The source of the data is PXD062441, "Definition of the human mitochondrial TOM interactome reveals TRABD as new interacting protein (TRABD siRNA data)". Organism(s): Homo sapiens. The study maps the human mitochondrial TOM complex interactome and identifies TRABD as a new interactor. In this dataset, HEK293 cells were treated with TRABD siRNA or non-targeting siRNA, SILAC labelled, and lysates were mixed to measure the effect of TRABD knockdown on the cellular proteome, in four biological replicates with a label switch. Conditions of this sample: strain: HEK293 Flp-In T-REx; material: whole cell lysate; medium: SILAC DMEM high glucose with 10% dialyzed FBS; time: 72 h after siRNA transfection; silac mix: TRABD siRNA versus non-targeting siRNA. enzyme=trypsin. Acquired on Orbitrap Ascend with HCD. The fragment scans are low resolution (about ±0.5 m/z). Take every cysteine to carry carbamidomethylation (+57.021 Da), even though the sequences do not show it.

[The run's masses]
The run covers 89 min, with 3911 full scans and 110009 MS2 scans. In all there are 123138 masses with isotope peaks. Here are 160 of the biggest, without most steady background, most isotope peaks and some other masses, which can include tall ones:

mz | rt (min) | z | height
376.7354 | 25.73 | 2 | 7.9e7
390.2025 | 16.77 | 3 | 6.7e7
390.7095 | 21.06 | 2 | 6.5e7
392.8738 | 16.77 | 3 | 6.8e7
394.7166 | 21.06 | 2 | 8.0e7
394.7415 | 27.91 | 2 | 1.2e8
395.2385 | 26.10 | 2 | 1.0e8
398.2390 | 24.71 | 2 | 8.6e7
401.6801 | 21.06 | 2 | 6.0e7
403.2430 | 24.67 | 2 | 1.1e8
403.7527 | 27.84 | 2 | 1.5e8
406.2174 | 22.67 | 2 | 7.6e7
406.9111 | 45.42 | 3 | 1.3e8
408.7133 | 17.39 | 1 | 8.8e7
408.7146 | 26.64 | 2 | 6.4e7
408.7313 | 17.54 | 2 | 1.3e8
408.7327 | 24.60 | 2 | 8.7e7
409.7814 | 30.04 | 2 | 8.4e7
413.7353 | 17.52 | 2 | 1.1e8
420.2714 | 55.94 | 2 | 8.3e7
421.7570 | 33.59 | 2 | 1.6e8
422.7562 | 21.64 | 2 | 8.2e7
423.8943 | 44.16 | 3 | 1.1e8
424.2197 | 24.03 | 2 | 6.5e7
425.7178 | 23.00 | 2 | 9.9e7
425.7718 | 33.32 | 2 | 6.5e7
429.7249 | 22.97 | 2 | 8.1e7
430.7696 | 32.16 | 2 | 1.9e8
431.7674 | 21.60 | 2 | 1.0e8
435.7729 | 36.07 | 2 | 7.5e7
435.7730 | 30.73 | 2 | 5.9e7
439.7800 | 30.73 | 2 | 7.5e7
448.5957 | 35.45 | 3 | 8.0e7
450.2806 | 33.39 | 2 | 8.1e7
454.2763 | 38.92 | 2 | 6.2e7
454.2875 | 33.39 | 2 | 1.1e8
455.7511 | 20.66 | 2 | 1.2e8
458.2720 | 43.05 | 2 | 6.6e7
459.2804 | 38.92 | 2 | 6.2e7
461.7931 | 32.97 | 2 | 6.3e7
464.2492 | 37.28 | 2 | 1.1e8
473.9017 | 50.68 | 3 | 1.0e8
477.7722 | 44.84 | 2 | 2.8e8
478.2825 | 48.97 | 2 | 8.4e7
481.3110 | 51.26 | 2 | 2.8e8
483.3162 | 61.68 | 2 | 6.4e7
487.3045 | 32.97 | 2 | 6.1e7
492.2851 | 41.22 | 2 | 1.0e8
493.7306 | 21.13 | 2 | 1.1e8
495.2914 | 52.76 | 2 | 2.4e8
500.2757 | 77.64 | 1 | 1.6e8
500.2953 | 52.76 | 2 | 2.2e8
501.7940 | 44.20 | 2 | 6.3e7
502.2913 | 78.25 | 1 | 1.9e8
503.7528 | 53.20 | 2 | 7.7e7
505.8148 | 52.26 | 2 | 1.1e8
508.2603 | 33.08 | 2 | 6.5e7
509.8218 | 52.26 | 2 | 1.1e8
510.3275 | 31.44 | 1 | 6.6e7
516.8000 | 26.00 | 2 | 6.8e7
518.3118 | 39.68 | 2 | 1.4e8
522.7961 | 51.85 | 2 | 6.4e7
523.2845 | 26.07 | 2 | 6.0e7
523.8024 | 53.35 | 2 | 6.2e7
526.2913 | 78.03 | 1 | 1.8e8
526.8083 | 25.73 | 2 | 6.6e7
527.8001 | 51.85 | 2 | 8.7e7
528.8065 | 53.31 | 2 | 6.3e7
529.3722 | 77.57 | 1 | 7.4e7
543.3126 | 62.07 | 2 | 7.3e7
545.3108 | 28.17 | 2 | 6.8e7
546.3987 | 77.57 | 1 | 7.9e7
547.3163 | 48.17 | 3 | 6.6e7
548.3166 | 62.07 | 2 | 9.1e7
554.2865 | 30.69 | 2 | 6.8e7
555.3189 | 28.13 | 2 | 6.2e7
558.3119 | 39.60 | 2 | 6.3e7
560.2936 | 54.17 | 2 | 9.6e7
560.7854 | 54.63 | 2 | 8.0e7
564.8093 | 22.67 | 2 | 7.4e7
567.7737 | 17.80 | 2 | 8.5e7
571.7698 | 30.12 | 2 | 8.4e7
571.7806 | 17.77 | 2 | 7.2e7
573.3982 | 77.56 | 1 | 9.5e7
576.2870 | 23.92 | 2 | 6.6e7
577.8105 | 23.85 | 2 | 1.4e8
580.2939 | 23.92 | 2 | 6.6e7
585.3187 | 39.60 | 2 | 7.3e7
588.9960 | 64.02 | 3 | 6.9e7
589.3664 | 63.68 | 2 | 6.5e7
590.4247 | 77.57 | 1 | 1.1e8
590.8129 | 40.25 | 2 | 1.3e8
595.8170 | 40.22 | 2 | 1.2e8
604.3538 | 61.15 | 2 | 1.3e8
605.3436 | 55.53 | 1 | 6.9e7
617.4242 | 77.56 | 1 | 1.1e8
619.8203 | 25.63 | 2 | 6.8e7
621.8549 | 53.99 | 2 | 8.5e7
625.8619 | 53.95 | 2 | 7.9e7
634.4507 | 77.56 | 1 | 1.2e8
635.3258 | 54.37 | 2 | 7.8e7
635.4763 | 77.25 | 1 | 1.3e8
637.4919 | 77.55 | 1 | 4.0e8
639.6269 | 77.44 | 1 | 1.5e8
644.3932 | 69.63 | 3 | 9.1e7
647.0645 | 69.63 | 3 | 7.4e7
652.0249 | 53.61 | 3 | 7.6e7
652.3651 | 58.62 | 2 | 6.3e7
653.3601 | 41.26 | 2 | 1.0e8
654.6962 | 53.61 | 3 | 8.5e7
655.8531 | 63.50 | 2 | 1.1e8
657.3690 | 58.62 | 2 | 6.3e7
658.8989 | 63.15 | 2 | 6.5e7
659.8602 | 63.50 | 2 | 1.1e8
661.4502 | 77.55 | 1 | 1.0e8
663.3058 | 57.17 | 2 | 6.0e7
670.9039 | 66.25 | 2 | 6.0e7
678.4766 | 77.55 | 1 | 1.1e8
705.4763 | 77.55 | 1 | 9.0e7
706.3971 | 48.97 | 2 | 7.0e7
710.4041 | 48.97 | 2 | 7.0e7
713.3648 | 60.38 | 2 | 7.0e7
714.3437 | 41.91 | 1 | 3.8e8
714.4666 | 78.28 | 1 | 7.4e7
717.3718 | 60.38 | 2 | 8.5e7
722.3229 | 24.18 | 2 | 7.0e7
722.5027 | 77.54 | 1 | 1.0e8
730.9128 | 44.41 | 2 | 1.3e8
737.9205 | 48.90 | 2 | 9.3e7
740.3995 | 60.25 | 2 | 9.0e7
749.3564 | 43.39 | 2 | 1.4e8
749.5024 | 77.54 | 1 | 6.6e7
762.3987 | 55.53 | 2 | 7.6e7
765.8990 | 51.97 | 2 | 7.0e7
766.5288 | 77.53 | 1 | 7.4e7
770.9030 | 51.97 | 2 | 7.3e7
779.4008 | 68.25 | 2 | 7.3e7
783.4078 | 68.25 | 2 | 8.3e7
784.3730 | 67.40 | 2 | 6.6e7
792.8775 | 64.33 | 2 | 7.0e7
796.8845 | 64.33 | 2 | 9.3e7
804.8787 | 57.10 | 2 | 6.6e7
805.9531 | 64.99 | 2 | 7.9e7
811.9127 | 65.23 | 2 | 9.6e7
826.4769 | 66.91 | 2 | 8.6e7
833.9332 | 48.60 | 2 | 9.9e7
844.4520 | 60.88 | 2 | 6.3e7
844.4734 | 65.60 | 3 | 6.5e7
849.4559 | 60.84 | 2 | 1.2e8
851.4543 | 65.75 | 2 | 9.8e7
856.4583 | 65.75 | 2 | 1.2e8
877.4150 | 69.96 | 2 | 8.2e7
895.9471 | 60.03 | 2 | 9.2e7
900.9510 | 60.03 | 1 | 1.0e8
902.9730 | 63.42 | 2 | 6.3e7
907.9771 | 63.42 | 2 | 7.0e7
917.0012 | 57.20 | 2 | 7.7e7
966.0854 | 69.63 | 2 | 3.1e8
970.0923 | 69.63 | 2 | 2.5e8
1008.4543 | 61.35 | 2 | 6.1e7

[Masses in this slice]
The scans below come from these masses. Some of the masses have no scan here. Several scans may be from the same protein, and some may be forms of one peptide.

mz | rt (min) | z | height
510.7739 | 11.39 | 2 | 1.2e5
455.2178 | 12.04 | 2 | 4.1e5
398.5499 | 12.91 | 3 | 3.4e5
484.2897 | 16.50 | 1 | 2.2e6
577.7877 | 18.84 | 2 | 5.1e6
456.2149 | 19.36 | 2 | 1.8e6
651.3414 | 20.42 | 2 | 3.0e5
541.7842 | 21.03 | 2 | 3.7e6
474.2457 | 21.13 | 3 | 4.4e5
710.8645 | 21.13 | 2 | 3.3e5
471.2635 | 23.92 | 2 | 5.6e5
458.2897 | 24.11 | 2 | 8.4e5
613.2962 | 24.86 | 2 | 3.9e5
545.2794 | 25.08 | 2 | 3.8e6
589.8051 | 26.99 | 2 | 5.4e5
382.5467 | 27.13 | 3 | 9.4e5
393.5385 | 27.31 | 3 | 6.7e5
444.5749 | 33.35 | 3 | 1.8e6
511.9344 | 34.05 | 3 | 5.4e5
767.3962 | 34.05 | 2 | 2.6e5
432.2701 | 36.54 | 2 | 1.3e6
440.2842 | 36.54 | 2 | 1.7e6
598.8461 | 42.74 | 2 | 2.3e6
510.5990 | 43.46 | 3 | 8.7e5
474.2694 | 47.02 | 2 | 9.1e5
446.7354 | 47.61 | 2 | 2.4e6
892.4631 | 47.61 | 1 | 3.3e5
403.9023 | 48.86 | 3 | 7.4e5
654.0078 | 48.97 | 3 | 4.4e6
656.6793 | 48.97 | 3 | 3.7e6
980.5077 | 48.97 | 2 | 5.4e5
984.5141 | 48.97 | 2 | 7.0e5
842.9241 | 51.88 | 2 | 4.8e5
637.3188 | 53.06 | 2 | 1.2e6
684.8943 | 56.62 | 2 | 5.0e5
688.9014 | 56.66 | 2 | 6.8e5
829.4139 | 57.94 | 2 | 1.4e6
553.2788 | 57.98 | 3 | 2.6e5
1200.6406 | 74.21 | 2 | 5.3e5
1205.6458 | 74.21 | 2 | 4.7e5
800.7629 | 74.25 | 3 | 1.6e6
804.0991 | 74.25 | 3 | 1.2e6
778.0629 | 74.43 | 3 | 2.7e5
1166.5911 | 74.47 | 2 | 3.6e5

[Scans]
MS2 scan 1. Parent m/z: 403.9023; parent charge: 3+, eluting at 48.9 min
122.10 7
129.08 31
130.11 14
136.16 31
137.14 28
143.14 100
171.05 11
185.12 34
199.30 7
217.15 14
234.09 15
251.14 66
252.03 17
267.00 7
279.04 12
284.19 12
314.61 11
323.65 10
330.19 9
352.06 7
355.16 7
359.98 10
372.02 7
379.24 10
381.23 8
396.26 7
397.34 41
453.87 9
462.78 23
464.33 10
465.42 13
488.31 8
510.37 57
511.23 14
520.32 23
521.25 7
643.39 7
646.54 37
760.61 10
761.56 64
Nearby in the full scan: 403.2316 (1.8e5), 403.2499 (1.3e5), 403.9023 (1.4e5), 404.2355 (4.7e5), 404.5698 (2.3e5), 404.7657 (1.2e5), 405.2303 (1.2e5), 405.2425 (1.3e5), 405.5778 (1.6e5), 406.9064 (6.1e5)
Identified fragments:
immonium Y 136.16
a_2 143.14
b_2 171.05
y_1 185.12
y_3^2 199.30
y_2 284.19
y_5^2 323.65
y_3-H2O or y_9-H2O^3 379.24
y_6^2 381.23
y_3 397.34
y_7-H2O^2 453.87
y_7^2 462.78
y_4 510.37
y_4 iso1 511.23
y_8^2 520.32
y_5 646.54
y_6 761.56
Best match: GIDYDK(+8.01)LIVR(+10.01), probability 0.99

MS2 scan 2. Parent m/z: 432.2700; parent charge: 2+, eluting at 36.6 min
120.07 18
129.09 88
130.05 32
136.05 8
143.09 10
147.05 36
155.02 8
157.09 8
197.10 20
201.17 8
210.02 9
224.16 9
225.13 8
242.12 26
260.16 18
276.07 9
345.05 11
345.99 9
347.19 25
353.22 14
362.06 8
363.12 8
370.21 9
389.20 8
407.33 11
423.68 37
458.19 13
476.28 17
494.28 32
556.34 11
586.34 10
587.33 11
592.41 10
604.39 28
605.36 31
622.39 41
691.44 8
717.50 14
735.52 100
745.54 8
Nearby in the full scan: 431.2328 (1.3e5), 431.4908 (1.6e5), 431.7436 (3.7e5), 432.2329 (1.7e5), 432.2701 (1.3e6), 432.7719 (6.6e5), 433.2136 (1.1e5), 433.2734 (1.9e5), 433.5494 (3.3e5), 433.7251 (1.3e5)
Identified fragments:
immonium F 120.07
y_1-H2O 129.09
y_1 147.05
b_2-H2O 224.16
b_2 242.12
y_2 260.16
y_3 347.19
b_3-NH3 353.22
b_3 370.21
precursor-H2O^2 423.68
y_4-H2O 476.28
y_4 494.28
b_5-H2O 586.34
b_5-NH3 587.33
b_5 604.39
y_5 622.39
b_6 717.50
y_6 735.52
Best match: KLQFSLK, probability 0.99

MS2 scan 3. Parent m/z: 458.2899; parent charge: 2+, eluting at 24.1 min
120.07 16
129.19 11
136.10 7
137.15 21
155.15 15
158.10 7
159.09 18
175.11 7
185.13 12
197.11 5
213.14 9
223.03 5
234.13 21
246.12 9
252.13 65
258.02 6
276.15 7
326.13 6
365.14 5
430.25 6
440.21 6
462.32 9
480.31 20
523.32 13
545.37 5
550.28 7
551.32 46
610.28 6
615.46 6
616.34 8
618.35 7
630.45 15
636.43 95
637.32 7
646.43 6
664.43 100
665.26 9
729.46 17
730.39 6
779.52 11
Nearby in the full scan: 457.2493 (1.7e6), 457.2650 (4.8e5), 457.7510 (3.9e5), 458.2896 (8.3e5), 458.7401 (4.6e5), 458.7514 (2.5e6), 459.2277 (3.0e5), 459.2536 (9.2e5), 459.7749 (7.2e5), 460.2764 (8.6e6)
Identified fragments:
y_1-H2O 137.15
y_1 155.15
y_2-H2O 234.13
y_2 or a_2 252.13
b_5^2 276.15
y_3 365.14
b_4-H2O 462.32
b_4 480.31
a_5 523.32
b_5 551.32
y_6-H2O 618.35
y_6 636.43
y_6 iso1 637.32
b_6-H2O 646.43
b_6 664.43
b_6 iso1 665.26
Best match: R(+10.01)LAEALPK(+8.01), probability 0.99

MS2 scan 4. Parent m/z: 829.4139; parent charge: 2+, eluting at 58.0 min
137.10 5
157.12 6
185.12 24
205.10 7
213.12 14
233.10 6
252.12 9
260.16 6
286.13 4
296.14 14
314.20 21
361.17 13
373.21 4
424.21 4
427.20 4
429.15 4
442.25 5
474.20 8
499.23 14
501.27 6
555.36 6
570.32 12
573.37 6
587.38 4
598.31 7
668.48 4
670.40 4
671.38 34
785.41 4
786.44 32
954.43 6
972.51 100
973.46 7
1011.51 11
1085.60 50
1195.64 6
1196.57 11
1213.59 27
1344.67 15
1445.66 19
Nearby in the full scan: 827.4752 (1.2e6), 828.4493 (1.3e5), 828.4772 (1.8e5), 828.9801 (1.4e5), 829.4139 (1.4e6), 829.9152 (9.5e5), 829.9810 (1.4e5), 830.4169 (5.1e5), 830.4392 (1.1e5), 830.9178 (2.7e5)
Identified fragments:
y_1 185.12
b_2 213.12
a_3 286.13
y_2-H2O or b_3-H2O 296.14
y_2 or b_3 314.20
y_3-H2O 424.21
b_4-H2O 427.20
y_3 442.25
y_4 499.23
b_5-H2O 555.36
y_5 570.32
b_5 573.37
y_10-H2O^2 598.31
b_6-H2O 668.48
y_6 671.38
y_7 786.44
y_8-H2O 954.43
y_8 972.51
y_8 iso1 973.46
y_9 1085.60
y_10-H2O 1195.64
y_10-NH3 1196.57
y_10 1213.59
y_11 or b_12 1344.67
y_12 1445.66
Best match: LVTMQIWDTAGQER(+10.01), probability 0.99

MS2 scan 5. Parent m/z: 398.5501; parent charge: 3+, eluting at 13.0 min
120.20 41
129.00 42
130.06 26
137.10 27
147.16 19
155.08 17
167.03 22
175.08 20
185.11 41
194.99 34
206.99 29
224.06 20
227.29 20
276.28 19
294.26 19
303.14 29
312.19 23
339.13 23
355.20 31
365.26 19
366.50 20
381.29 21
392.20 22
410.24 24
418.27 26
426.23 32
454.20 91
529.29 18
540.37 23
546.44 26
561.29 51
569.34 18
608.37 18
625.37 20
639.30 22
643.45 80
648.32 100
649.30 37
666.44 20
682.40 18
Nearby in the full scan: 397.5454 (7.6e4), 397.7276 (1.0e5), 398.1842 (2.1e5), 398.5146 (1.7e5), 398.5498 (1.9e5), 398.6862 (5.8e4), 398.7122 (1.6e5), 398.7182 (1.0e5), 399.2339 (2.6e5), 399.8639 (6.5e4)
Identified fragments:
y_1-H2O 137.10
y_1 155.08
b_5^2 276.28
y_3 418.27
a_4 426.23
b_4 454.20
y_4 546.44
y_5 643.45
b_6 648.32
b_6 iso1 649.30
Best match: DDR(+10.01)GPPQR(+10.01)PK(+8.01), probability 0.90

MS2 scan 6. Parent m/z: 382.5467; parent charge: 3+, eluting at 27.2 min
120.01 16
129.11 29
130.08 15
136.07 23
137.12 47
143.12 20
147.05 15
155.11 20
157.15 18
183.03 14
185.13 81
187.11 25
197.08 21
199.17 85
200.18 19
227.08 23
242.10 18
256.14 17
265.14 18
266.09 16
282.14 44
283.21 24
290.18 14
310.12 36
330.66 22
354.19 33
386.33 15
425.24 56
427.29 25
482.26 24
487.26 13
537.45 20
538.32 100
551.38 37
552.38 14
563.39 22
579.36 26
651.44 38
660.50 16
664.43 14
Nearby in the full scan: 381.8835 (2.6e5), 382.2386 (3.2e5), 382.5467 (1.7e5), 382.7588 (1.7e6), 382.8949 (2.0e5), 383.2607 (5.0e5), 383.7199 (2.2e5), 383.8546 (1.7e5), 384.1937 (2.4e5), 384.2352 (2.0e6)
Identified fragments:
y_1 185.13
b_2 242.10
y_4^2 282.14
y_5^2 330.66
y_3 427.29
y_4 563.39
y_5 660.50
Best match: QLDEPK(+8.01)LER(+10.01), probability 0.99

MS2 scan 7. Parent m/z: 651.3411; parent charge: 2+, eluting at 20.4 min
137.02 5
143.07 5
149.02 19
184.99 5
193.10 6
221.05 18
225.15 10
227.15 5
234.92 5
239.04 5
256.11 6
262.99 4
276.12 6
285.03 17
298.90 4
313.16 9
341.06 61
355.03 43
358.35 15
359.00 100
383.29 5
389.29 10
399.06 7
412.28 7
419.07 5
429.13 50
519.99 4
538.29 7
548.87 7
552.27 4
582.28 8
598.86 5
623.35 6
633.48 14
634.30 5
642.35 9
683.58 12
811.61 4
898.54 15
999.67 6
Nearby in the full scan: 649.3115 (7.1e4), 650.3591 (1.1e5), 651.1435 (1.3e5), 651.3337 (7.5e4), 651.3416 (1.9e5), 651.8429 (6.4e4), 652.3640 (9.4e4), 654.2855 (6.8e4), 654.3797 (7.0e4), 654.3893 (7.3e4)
Identified fragments:
y_1-H2O 137.02
y_2-NH3 239.04
y_2 256.11
b_3-H2O 285.03
y_3 313.16
y_4 412.28
y_6 582.28
precursor-H2O^2 642.35
y_7 683.58
y_8 811.61
y_9 898.54
y_10 999.67
Best match: STNTSQTGLVGTK(+8.01), probability 0.99

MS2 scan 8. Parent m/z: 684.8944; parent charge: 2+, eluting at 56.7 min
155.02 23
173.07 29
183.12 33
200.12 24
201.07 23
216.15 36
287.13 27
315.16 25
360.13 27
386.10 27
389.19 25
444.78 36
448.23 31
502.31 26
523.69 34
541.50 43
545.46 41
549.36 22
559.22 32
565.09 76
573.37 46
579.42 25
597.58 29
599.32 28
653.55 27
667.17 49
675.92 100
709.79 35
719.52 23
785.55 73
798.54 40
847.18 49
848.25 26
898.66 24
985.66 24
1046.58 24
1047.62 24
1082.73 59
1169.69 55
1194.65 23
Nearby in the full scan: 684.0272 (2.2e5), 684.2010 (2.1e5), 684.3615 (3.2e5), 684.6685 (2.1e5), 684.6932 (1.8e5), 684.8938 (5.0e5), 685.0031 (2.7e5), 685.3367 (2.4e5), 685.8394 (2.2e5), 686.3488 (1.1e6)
Identified fragments:
b_2-NH3 183.12
b_2 200.12
b_3 287.13
y_4 389.19
y_5 502.31
y_6 573.37
precursor-H2O^2 675.92
y_8 785.55
y_9 898.66
y_10 985.66
y_11 1082.73
y_12 1169.69
Best match: QASPSIVIALAGNK, probability 0.98

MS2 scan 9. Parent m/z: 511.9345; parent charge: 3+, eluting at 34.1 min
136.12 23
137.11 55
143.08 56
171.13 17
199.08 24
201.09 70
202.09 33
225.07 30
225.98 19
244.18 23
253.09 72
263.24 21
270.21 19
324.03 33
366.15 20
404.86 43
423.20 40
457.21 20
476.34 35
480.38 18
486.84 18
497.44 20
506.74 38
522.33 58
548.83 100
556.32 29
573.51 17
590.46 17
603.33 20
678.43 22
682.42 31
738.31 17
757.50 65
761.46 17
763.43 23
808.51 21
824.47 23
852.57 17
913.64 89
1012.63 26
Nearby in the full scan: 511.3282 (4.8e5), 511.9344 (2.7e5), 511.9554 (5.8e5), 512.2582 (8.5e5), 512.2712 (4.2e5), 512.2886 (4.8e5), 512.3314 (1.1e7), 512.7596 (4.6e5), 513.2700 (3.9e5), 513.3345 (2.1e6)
Identified fragments:
y_1-H2O 137.11
a_2 171.13
b_2 199.08
b_4 423.20
y_8^2 506.74
b_5 522.33
y_9^2 556.32
b_6 682.42
y_7 852.57
y_8 1012.63
Best match: TPHSVCHQK(+8.01)PQAK(+8.01), probability 0.99

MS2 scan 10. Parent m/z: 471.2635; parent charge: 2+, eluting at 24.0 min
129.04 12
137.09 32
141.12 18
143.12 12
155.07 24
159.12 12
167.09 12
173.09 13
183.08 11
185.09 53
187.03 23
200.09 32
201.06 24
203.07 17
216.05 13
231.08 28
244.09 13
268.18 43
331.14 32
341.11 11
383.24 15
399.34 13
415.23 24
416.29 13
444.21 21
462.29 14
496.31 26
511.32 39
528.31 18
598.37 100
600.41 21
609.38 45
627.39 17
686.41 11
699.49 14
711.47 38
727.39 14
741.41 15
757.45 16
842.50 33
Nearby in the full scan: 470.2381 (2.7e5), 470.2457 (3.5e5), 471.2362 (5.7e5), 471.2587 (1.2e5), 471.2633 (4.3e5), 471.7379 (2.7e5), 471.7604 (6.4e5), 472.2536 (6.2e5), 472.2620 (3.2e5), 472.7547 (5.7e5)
Identified fragments:
y_1-H2O 137.09
y_1 155.07
a_2 159.12
b_2 187.03
y_3 415.23
precursor-H2O^2 462.29
y_4-NH3 511.32
y_4 528.31
y_5 627.39
y_7 842.50
Best match: VSQVIMEK(+8.01), probability 0.99

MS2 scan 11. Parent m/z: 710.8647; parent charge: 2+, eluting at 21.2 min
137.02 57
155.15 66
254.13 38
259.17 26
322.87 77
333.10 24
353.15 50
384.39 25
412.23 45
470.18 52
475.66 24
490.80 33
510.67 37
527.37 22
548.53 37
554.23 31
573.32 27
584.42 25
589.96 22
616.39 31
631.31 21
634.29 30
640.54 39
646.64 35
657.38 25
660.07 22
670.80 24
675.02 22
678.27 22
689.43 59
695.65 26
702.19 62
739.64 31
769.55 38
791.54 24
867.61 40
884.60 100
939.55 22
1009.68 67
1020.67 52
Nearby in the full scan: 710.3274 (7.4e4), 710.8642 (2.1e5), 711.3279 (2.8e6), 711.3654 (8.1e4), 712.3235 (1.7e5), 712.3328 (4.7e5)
Identified fragments:
y_1 155.15
y_2 254.13
b_5-NH3 384.39
y_4 412.23
y_5 527.37
b_12^2 584.42
y_11^2 589.96
b_7-H2O or b_13^2 634.29
y_6 640.54
precursor-H2O^2 702.19
y_7 769.55
y_8 884.60
b_10 1009.68
y_9 1020.67
Best match: AGNASK(+8.01)DEIDSAVK(+8.01), probability 0.99

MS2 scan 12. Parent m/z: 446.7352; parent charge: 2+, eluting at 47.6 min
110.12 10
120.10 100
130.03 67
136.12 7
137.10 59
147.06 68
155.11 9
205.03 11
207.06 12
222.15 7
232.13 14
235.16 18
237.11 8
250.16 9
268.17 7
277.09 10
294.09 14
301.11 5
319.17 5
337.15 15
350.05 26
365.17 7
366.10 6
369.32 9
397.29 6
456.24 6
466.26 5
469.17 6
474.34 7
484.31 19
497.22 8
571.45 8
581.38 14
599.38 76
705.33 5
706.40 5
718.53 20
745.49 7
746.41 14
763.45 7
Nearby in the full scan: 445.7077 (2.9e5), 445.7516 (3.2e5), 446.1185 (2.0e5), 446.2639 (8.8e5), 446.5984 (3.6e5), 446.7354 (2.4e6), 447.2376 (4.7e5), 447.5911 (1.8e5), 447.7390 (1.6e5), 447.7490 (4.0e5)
Identified fragments:
immonium F 120.10
y_1-NH3 130.03
y_1 147.06
a_2 222.15
b_2-H2O 232.13
b_2 250.16
y_2-NH3 277.09
y_2 294.09
b_3-H2O 319.17
b_3 337.15
a_4 456.24
b_4-H2O 466.26
b_4 484.31
b_5-H2O 581.38
b_5 599.38
b_6 746.41
Best match: K(+8.01)LSFDFQ, probability 0.99

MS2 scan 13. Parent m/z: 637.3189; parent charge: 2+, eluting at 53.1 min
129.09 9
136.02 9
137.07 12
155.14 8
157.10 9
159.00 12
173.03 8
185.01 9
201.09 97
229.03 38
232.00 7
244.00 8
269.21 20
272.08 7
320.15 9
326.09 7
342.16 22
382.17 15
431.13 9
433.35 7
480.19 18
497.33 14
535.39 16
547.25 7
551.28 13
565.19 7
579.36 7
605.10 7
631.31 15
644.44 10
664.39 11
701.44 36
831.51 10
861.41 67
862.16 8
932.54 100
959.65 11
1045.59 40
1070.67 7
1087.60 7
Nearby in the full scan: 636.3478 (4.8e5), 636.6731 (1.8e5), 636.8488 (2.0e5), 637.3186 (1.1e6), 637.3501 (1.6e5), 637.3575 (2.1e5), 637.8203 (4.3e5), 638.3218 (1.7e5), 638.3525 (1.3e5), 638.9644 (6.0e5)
Identified fragments:
y_1-H2O 137.07
y_1 155.14
a_2 201.09
b_2 229.03
y_2 269.21
b_3 342.16
y_3 382.17
y_7^2 431.13
y_4 497.33
y_5 644.44
y_6 701.44
y_7 861.41
y_8 932.54
y_9 1045.59
Best match: DIIACGFDINK(+8.01), probability 0.99

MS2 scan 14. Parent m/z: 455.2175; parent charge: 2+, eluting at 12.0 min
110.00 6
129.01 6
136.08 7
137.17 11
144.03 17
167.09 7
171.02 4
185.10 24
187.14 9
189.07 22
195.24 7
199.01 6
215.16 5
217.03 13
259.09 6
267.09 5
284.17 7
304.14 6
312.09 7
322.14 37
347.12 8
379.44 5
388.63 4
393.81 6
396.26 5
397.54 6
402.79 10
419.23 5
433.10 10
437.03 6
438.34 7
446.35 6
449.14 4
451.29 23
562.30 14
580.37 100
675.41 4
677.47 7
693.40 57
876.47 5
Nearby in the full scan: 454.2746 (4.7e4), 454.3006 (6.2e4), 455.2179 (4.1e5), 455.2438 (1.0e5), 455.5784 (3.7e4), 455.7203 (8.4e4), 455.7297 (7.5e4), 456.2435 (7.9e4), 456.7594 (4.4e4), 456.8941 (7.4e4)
Identified fragments:
immonium H 110.00
y_1-H2O 167.09
y_1 185.10
a_2 189.07
b_2-H2O 199.01
b_2 217.03
y_2-H2O 304.14
b_3-H2O 312.09
y_2 322.14
y_5^2 347.12
y_3-H2O 433.10
precursor-H2O^2 446.35
y_3 451.29
y_4-H2O 562.30
y_4 580.37
y_5-H2O 675.41
y_5 693.40
Best match: DTIEEHR(+10.01), probability 0.99

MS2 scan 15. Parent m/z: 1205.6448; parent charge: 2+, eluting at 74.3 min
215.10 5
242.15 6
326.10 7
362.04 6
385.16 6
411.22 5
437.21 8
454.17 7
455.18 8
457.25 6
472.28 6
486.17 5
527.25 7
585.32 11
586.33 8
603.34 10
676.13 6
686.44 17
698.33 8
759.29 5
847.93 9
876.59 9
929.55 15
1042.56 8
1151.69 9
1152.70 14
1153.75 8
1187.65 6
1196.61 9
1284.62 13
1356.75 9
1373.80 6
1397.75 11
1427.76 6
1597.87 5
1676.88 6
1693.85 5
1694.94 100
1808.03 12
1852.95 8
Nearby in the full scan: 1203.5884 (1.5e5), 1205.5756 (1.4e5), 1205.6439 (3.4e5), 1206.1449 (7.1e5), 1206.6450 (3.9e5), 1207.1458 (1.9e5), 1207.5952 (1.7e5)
Identified fragments:
b_2 242.15
b_3-NH3 326.10
y_3 385.16
b_4-H2O 454.17
b_4-NH3 455.18
b_4 472.28
y_4 486.17
b_5-H2O 585.32
b_5 603.34
y_6 686.44
b_6-H2O 698.33
y_16^2 847.93
y_9 929.55
y_10 1042.56
y_11-H2O 1152.70
y_11-H2O iso1 1153.75
precursor-H2O^2 1196.61
y_12 1284.62
y_13 1397.75
y_15 1597.87
y_16-H2O 1676.88
y_16 1694.94
y_17 1808.03
Best match: QLTEMLPSILNQLGADSLTSLR(+10.01), probability 0.99

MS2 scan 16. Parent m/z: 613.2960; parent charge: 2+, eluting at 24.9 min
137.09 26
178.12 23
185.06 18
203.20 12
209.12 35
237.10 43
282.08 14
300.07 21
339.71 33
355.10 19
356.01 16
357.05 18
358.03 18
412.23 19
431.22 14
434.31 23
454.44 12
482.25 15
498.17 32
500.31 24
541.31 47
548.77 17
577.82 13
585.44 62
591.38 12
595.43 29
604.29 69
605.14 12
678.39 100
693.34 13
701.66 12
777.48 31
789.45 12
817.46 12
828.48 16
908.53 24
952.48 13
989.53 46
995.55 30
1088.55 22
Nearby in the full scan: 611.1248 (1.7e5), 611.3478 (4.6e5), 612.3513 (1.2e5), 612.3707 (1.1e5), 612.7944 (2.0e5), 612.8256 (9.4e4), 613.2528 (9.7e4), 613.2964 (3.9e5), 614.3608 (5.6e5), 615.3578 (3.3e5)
Identified fragments:
y_1 185.06
a_2 203.20
b_3-H2O 300.07
y_5^2 339.71
y_3 412.23
b_4-H2O 431.22
y_8^2 498.17
y_4 541.31
y_9^2 548.77
precursor-H2O^2 604.29
y_5 678.39
y_6 777.48
y_7 908.53
y_8 995.55
Best match: ETSMVHELNR(+10.01), probability 0.99

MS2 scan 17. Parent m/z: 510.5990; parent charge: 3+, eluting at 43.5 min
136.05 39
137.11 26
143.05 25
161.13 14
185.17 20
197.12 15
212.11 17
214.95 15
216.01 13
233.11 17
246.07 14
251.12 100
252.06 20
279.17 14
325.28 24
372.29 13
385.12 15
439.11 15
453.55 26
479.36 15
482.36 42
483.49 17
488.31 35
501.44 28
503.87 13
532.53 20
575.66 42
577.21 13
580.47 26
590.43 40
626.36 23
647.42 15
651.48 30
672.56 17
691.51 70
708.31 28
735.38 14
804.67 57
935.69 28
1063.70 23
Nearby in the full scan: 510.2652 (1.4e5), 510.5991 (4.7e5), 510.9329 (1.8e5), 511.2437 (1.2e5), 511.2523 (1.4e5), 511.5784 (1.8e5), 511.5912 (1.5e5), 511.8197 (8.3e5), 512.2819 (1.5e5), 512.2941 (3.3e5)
Identified fragments:
immonium Y 136.05
a_2 251.12
b_2 279.17
y_9^2 503.87
y_10^2 532.53
y_11^2 575.66
b_6-H2O 577.21
y_5 590.43
y_12^2 626.36
y_6 691.51
b_7-H2O or y_13^2 708.31
y_7 804.67
y_8 935.69
y_10 1063.70
Best match: DYTSGAMLTGELK(+8.01)K(+8.01), probability 0.99

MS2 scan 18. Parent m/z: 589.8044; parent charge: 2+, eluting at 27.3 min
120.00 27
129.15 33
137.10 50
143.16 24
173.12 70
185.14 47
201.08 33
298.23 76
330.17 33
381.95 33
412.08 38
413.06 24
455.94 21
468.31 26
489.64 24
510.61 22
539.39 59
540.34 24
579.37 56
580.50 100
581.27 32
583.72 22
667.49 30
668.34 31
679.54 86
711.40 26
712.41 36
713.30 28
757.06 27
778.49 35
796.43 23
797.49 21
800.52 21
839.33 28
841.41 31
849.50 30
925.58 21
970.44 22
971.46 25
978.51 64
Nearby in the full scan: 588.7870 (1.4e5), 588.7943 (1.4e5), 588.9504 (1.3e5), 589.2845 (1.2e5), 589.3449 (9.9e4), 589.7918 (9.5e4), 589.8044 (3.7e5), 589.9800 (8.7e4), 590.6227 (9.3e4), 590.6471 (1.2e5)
Identified fragments:
a_2 173.12
y_1 185.14
b_2 201.08
y_2 298.23
b_3 330.17
y_8^2 489.64
precursor-H2O^2 580.50
y_5 679.54
y_6 778.49
y_7 849.50
y_8 978.51
Best match: SIEAVHEDIR(+10.01), probability 0.99

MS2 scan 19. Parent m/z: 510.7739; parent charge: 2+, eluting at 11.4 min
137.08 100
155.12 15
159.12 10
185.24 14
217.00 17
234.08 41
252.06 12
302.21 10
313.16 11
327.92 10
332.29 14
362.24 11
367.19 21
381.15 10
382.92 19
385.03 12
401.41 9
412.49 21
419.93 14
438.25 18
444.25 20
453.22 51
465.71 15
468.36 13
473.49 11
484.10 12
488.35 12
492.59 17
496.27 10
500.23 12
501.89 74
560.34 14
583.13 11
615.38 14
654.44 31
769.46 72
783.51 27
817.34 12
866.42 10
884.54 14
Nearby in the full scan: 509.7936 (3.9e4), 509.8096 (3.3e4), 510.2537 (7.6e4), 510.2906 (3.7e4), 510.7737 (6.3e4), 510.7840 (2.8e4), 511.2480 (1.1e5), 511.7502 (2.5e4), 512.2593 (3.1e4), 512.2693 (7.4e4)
Identified fragments:
y_1-H2O 137.08
y_1 155.12
b_2-H2O 234.08
b_2 252.06
y_2 302.21
y_5^2 327.92
b_3 367.19
y_3 438.25
y_7^2 453.22
b_4 468.36
precursor-H2O^2 501.89
b_5 583.13
y_5 654.44
y_6 769.46
b_7 866.42
Best match: DK(+8.01)DTDK(+8.01)FK(+8.01), probability 0.99

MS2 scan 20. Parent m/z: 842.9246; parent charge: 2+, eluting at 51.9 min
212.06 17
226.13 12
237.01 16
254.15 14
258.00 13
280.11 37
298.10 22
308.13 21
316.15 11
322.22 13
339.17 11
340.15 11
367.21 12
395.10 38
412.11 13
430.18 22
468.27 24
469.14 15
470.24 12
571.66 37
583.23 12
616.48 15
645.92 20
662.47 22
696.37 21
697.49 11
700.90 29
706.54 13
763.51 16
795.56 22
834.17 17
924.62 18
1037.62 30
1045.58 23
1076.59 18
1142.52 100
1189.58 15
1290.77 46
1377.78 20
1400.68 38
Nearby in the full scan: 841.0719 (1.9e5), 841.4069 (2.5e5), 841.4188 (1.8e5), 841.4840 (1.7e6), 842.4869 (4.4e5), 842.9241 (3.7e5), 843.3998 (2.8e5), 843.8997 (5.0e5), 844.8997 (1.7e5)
Identified fragments:
y_2 212.06
a_2 280.11
b_2 308.13
y_3-H2O 322.22
a_3 367.21
b_3 395.10
y_12^2 645.92
y_6 696.37
y_6 iso1 697.49
y_7 795.56
precursor-H2O^2 834.17
y_8 924.62
y_9 1037.62
y_12 1290.77
y_13 1377.78
Best match: CFSPGVIEVQEVQGK(+8.01), probability 0.99

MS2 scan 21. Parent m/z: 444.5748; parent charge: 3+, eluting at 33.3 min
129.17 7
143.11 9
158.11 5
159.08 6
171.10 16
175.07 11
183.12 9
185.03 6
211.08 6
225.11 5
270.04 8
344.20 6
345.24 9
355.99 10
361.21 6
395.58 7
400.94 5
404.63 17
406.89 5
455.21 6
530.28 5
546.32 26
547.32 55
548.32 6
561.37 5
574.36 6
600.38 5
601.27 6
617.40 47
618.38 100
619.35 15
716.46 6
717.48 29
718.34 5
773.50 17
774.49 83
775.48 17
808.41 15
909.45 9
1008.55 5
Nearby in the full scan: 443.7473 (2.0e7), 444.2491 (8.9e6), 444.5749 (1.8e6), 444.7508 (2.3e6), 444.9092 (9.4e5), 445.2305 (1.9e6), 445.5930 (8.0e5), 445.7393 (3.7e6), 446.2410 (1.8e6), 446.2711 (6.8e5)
Identified fragments:
a_2 183.12
y_1 185.03
b_2 211.08
y_2 345.24
y_5^2 355.99
y_6^2 404.63
y_9^2 561.37
y_6 808.41
y_7 909.45
y_8 1008.55
Best match: LPLVTPHTQCR(+10.01), probability 0.90

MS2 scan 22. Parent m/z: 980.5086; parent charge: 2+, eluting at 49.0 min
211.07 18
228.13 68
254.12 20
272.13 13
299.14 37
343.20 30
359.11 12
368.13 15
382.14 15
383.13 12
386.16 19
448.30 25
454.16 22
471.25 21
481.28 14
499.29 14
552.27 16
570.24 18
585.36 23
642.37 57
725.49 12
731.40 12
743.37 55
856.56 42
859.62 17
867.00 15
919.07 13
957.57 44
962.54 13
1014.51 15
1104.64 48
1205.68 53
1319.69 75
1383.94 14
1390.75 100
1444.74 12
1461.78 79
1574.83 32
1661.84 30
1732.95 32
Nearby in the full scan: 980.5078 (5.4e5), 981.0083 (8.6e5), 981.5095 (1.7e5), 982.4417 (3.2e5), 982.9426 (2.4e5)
Identified fragments:
b_2-NH3 211.07
b_2 228.13
b_3 299.14
b_4-H2O 368.13
b_4 386.16
y_4 448.30
a_5 471.25
b_5-H2O 481.28
b_5 499.29
b_6-H2O 552.27
b_6 570.24
y_5 585.36
y_6 642.37
y_7-H2O 725.49
y_14^2 731.40
y_7 743.37
y_8 or b_9 856.56
y_17^2 867.00
y_9 957.57
y_10 1104.64
y_11 1205.68
y_12 1319.69
y_13 1390.75
y_14-NH3 1444.74
y_14 1461.78
y_15 1574.83
y_16 1661.84
y_17 1732.95
Best match: VQASLAANTFTITGHAETK, probability 0.99

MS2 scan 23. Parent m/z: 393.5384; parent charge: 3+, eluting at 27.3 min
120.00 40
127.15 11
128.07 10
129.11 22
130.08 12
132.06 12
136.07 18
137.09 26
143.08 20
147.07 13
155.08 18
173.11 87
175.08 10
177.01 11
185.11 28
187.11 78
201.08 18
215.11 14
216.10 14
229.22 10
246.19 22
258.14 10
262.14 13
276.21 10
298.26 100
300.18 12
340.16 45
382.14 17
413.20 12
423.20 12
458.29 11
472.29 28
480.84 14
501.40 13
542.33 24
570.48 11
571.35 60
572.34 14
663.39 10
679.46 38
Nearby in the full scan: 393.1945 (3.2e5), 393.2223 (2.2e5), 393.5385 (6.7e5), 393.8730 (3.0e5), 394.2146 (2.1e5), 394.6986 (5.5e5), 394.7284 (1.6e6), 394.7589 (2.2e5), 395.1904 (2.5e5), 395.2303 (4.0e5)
Same neutral mass as scan 18, at another charge and at about the same time. Recurring here: scan 18's b_2, y_1, y_2 and y_5.
Identified fragments:
a_2 173.11
y_1 185.11
b_2 201.08
y_2 298.26
y_5^2 340.16
y_3 413.20
y_4 542.33
y_5 679.46
Best match: SIEAVHEDIR(+10.01), probability 0.99

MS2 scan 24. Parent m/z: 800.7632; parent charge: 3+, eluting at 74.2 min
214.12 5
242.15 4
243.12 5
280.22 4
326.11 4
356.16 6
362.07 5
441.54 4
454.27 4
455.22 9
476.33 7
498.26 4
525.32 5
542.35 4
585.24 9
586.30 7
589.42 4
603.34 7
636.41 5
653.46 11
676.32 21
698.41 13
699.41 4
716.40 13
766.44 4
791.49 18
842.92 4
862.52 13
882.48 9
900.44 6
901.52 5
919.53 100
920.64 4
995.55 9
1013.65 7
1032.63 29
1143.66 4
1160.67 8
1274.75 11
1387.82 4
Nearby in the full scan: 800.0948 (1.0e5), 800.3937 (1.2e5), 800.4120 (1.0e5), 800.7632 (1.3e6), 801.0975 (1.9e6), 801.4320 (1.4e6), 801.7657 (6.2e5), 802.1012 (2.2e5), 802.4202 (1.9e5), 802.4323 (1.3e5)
Relative to scan 15, this peptide measures about 10.01 Da lighter. The peaks in common include that scan's b_2 and b_5. Shifted by that mass: scan 15's y_4 to 476.33, y_9 to 919.53, y_10 to 1032.63, y_12 to 1274.75, y_13 to 1387.82.
Identified fragments:
a_2 214.12
b_2 242.15
b_4-H2O 454.27
b_4-NH3 455.22
y_4 476.33
b_5-H2O 585.24
y_5 589.42
b_5 603.34
b_6-H2O 698.41
b_6 716.40
y_7 791.49
y_16^2 842.92
y_8 862.52
b_8-H2O 882.48
b_8 900.44
y_9 919.53
y_9 iso1 920.64
b_9-H2O 995.55
y_10 1032.63
y_11-NH3 1143.66
y_11 1160.67
y_12 1274.75
y_13 1387.82
Best match: QLTEMLPSILNQLGADSLTSLR, probability 0.99

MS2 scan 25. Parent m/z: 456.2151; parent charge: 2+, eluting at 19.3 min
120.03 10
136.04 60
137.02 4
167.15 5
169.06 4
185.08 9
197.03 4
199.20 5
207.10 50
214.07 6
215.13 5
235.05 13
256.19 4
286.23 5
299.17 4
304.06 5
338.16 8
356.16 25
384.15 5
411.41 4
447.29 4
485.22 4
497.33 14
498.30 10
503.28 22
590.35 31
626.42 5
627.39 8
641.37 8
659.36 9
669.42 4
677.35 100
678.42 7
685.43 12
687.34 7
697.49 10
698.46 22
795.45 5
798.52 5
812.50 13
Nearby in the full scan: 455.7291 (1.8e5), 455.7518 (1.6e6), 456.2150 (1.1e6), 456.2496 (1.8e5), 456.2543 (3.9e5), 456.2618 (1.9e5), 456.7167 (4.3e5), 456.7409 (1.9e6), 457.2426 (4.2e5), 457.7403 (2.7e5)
Identified fragments:
immonium F 120.03
immonium Y 136.04
y_1-H2O 167.15
y_1 185.08
a_2 207.10
b_2 235.05
y_3 299.17
b_3-H2O 304.06
y_4-H2O 338.16
y_4 356.16
precursor-H2O^2 447.29
y_5-H2O 485.22
y_5 503.28
y_6 590.35
y_7-H2O 659.36
y_7 677.35
y_7 iso1 678.42
Best match: AYSSFGGGR(+10.01), probability 0.99

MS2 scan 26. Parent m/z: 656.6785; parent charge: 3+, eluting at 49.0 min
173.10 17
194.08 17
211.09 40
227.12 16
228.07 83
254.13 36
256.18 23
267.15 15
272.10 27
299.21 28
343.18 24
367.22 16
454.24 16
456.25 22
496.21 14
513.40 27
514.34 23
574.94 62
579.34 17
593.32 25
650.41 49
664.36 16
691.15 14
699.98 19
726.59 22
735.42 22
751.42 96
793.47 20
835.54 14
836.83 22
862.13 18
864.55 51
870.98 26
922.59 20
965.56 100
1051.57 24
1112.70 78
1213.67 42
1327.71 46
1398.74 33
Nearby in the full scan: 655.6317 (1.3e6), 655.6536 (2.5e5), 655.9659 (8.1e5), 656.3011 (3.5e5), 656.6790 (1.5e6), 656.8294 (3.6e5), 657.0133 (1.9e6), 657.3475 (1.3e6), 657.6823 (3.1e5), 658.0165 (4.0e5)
Compared with scan 22, the neutral mass is about 8.01 Da heavier. The peaks in common include scan 22's b_2 and b_3. Shifted by that mass: that scan's y_4 to 456.25, y_5 to 593.32, y_6 to 650.41, y_7 to 751.42, y_9 to 965.56.
Identified fragments:
b_2-NH3 211.09
b_2 228.07
y_2 256.18
b_3 299.21
y_3-H2O 367.22
y_4 456.25
y_5 593.32
y_6 650.41
y_12^2 664.36
y_13^2 699.98
y_14-H2O^2 726.59
y_14^2 735.42
y_7 751.42
y_16^2 835.54
y_17-H2O^2 862.13
y_8 864.55
y_17^2 870.98
y_9 965.56
y_10 1112.70
y_11 1213.67
y_12 1327.71
y_13 1398.74
Best match: VQASLAANTFTITGHAETK(+8.01), probability 0.99

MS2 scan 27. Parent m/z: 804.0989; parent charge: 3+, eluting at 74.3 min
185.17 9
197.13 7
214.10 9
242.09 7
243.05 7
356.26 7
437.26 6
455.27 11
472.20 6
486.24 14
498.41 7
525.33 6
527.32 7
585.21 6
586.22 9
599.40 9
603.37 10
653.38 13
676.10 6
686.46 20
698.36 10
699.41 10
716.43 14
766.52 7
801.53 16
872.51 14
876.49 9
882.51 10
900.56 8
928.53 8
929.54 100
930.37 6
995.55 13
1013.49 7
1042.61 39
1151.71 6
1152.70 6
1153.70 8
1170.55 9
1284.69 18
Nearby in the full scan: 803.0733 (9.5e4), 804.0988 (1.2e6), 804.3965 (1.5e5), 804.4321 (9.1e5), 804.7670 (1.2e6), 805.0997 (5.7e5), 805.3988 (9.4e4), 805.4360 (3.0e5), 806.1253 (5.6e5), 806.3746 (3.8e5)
Same neutral mass as scan 15, in a different charge state and at about the same time. Shared peaks include scan 15's b_2, b_4, b_5, y_4, y_6, y_9, y_10 and y_12.
Identified fragments:
y_1 185.17
a_2 214.10
b_2 242.09
b_4-NH3 455.27
b_4 472.20
y_4 486.24
y_11^2 or b_5-NH3 586.22
y_5 599.40
b_5 603.37
b_12-H2O^2 676.10
y_6 686.46
b_6-H2O 698.36
y_13^2 or b_6-NH3 699.41
b_6 716.43
y_7 801.53
y_8 872.51
b_8-H2O 882.51
b_8 900.56
y_9 929.54
y_9 iso1 930.37
b_9-H2O 995.55
y_10 1042.61
y_11-NH3 1153.70
y_11 1170.55
y_12 1284.69
Best match: QLTEMLPSILNQLGADSLTSLR(+10.01), probability 0.99

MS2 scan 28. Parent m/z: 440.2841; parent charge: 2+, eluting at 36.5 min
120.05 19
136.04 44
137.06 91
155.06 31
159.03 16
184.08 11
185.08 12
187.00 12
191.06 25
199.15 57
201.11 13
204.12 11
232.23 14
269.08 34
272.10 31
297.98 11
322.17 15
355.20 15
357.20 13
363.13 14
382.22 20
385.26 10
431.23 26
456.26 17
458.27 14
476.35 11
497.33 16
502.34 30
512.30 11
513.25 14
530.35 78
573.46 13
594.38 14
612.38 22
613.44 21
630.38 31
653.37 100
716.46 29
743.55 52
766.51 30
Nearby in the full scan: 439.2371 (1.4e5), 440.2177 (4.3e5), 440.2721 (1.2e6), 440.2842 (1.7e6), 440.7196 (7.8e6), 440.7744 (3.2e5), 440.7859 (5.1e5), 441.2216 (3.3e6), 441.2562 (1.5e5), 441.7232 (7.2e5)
Identified fragments:
immonium F 120.05
y_1-H2O 137.06
y_1 155.06
b_2-H2O 232.23
y_3 355.20
precursor-H2O^2 431.23
a_4 497.33
y_4 502.34
b_5-H2O 594.38
b_5 612.38
y_5 630.38
y_6 743.55
Best match: K(+8.01)LQFSLK(+8.01), probability 0.99

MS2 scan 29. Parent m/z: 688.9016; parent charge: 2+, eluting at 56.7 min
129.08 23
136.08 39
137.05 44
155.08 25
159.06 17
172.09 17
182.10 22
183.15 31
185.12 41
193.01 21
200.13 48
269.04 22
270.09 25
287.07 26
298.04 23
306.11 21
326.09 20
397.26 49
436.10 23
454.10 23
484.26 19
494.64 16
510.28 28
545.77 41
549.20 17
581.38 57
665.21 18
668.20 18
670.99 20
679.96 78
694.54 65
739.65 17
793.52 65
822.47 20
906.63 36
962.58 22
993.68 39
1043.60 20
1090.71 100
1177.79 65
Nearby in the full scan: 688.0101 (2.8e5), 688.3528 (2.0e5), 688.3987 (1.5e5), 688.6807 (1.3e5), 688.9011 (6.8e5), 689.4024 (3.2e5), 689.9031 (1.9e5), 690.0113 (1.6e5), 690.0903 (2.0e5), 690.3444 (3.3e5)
Relative to scan 8, this peptide measures about 8.01 Da heavier. The peaks in common include scan 8's b_2 and b_3. Shifted by that mass: that scan's y_4 to 397.26, y_5 to 510.28, y_6 to 581.38, y_8 to 793.52, y_9 to 906.63.
Identified fragments:
y_1 155.08
a_2 172.09
b_2-H2O 182.10
b_2-NH3 183.15
b_2 200.13
b_3-H2O or y_2 269.04
b_3-NH3 270.09
b_3 287.07
y_3 326.09
y_4 397.26
y_9^2 or b_5-NH3 454.10
y_5 510.28
y_11^2 545.77
y_6 581.38
precursor-H2O^2 679.96
y_7 694.54
y_8 793.52
y_9 906.63
b_10-H2O 962.58
y_10 993.68
y_11 1090.71
y_12 1177.79
Best match: QASPSIVIALAGNK(+8.01), probability 0.99

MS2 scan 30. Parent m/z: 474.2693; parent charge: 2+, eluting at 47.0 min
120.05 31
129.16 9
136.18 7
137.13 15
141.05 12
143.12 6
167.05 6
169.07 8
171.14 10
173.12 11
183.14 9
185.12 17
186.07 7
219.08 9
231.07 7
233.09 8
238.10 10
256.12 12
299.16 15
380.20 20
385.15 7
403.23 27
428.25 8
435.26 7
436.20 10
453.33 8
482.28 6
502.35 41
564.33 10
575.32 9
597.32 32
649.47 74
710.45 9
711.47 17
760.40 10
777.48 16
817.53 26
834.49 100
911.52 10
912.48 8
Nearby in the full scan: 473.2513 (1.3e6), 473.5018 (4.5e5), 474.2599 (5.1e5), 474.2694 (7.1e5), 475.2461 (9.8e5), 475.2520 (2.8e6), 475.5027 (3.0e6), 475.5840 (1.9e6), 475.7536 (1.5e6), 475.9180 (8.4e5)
Identified fragments:
immonium F 120.05
a_2 143.12
y_1-H2O 167.05
b_2 171.14
y_1 185.12
y_2-H2O 238.10
y_2 256.12
b_3 299.16
y_3-H2O 385.15
y_3 403.23
b_4-H2O 428.25
y_4 502.35
y_5 649.47
y_6-NH3 760.40
y_6 777.48
y_7-NH3 817.53
y_7 834.49
Best match: IGQFVFAR(+10.01), probability 0.99

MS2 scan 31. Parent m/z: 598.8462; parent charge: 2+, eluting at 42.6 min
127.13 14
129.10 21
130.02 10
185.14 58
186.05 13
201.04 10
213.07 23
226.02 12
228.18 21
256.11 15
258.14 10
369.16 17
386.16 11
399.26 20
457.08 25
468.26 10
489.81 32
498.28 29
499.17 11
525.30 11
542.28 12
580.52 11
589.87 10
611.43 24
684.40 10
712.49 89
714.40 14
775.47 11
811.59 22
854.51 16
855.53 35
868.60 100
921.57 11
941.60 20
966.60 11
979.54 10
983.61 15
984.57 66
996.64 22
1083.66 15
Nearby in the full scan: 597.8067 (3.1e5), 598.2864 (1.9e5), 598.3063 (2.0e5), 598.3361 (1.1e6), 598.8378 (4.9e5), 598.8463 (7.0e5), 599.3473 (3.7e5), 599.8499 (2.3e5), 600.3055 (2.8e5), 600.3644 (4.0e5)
Identified fragments:
y_1 185.14
b_2 201.04
b_4-NH3 369.16
b_4 386.16
y_3 399.26
b_5-NH3 468.26
y_9-H2O^2 489.81
y_4 498.28
y_4 iso1 499.17
y_10^2 542.28
precursor-H2O^2 589.87
y_5 611.43
y_6 712.49
y_7 811.59
y_8 868.60
y_9 996.64
y_10 1083.66
Best match: LSQGVTLVVDR(+10.01), probability 0.99

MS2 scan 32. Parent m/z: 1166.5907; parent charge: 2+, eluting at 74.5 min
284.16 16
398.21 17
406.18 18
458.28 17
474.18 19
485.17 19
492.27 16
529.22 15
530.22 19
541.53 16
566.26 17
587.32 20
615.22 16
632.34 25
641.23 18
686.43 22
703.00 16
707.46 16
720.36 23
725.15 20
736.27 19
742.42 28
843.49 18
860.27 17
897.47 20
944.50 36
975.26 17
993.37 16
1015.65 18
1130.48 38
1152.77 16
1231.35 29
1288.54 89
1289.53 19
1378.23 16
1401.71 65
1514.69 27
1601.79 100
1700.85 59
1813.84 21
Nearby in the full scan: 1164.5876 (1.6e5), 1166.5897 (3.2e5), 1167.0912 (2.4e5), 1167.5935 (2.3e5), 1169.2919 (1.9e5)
Identified fragments:
b_4 406.18
y_11^2 566.26
b_6-NH3 615.22
b_6 632.34
y_7 641.23
y_8 742.42
y_10 944.50
y_11 1130.48
y_12 1231.35
y_13 1288.54
y_13 iso1 1289.53
y_14 1401.71
y_15 1514.69
y_16 1601.79
y_17 1700.85
y_18 1813.84
Best match: FSGNLLVSLLGTWSDTSSGGPAR(+10.01), probability 0.99

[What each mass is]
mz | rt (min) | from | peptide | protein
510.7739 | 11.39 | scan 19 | DK(+8.01)DTDK(+8.01)FK(+8.01) | EIF4H
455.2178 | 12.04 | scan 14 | DTIEEHR(+10.01) | WARS1
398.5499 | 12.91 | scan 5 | DDR(+10.01)GPPQR(+10.01)PK(+8.01) | EIF4B
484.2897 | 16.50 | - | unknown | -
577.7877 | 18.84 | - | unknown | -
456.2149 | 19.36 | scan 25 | AYSSFGGGR(+10.01) | EIF4H
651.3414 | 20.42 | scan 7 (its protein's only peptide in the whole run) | STNTSQTGLVGTK(+8.01) | SPAG5 (rests on one peptide)
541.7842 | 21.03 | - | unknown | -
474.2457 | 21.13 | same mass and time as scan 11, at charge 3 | AGNASK(+8.01)DEIDSAVK(+8.01) | WARS1
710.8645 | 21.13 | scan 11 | AGNASK(+8.01)DEIDSAVK(+8.01) | WARS1
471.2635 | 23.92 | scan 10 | VSQVIMEK(+8.01) | PSIP1
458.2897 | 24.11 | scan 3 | R(+10.01)LAEALPK(+8.01) | BTF3
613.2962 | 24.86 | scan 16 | ETSMVHELNR(+10.01) | SEC61A1
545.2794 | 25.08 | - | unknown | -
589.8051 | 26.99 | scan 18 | SIEAVHEDIR(+10.01) | DTYMK
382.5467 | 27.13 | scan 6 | QLDEPK(+8.01)LER(+10.01) | EIF4B
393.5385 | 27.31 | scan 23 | SIEAVHEDIR(+10.01) | DTYMK
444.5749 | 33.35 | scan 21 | LPLVTPHTQCR(+10.01) | PSMC1
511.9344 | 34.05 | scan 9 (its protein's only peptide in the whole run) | TPHSVCHQK(+8.01)PQAK(+8.01) | RAD52 (rests on one peptide)
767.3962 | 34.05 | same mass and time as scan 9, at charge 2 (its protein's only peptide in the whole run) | TPHSVCHQK(+8.01)PQAK(+8.01) | RAD52 (rests on one peptide)
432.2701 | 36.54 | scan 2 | KLQFSLK | BTF3
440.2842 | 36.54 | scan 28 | K(+8.01)LQFSLK(+8.01) | BTF3
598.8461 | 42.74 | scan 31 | LSQGVTLVVDR(+10.01) | DTYMK
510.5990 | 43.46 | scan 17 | DYTSGAMLTGELK(+8.01)K(+8.01) | WARS1
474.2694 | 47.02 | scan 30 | IGQFVFAR(+10.01) | AASDHPPT
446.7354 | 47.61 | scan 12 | K(+8.01)LSFDFQ | WARS1
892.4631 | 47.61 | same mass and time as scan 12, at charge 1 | K(+8.01)LSFDFQ | WARS1
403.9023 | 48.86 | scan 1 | GIDYDK(+8.01)LIVR(+10.01) | WARS1
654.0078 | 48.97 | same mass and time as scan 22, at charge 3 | VQASLAANTFTITGHAETK | BTF3
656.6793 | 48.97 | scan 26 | VQASLAANTFTITGHAETK(+8.01) | BTF3
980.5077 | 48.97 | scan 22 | VQASLAANTFTITGHAETK | BTF3
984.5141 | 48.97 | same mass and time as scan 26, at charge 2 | VQASLAANTFTITGHAETK(+8.01) | BTF3
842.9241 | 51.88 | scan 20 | CFSPGVIEVQEVQGK(+8.01) | POLR1C
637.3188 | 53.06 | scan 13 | DIIACGFDINK(+8.01) | WARS1
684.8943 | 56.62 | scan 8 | QASPSIVIALAGNK | RAB5B
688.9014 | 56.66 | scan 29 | QASPSIVIALAGNK(+8.01) | RAB5B
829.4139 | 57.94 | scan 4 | LVTMQIWDTAGQER(+10.01) | RAB7A
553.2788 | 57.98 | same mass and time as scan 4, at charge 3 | LVTMQIWDTAGQER(+10.01) | RAB7A
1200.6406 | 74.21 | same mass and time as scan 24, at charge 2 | QLTEMLPSILNQLGADSLTSLR | BTF3
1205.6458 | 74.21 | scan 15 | QLTEMLPSILNQLGADSLTSLR(+10.01) | BTF3
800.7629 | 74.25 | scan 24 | QLTEMLPSILNQLGADSLTSLR | BTF3
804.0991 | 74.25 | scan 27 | QLTEMLPSILNQLGADSLTSLR(+10.01) | BTF3
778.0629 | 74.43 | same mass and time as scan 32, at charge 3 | FSGNLLVSLLGTWSDTSSGGPAR(+10.01) | SEC61A1
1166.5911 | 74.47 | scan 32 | FSGNLLVSLLGTWSDTSSGGPAR(+10.01) | SEC61A1

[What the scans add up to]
- Scans 1, 11, 12, 13, 14 and 17: 6 peptides of Tryptophan--tRNA ligase, cytoplasmic (WARS1, P23381). These scans cover residues 28-41, 97-106, 221-231, 382-388, 419-432 and 465-471 of its 471 residues.
- Scans 2, 3, 15, 22, 24, 26, 27 and 28: 4 peptides of Transcription factor BTF3 (BTF3, P20290). These scans cover residues 87-93 and 123-171 of its 206 residues.
- Scans 5 and 6: 2 peptides of Eukaryotic translation initiation factor 4B (EIF4B, P23588). These scans cover residues 324-333 and 390-398 of its 611 residues.
- Scans 16 and 32: 2 peptides of Protein transport protein Sec61 subunit alpha isoform 1 (SEC61A1, P61619). These scans cover residues 312-334 and 406-415 of its 476 residues.
- Scans 18, 23 and 31: 2 peptides of Thymidylate kinase (DTYMK, P23919). These scans cover residues 87-97 and 183-192 of its 212 residues.
- Scans 19 and 25: 2 peptides of Eukaryotic translation initiation factor 4H (EIF4H, Q15056). These scans cover residues 11-19 and 75-82 of its 248 residues.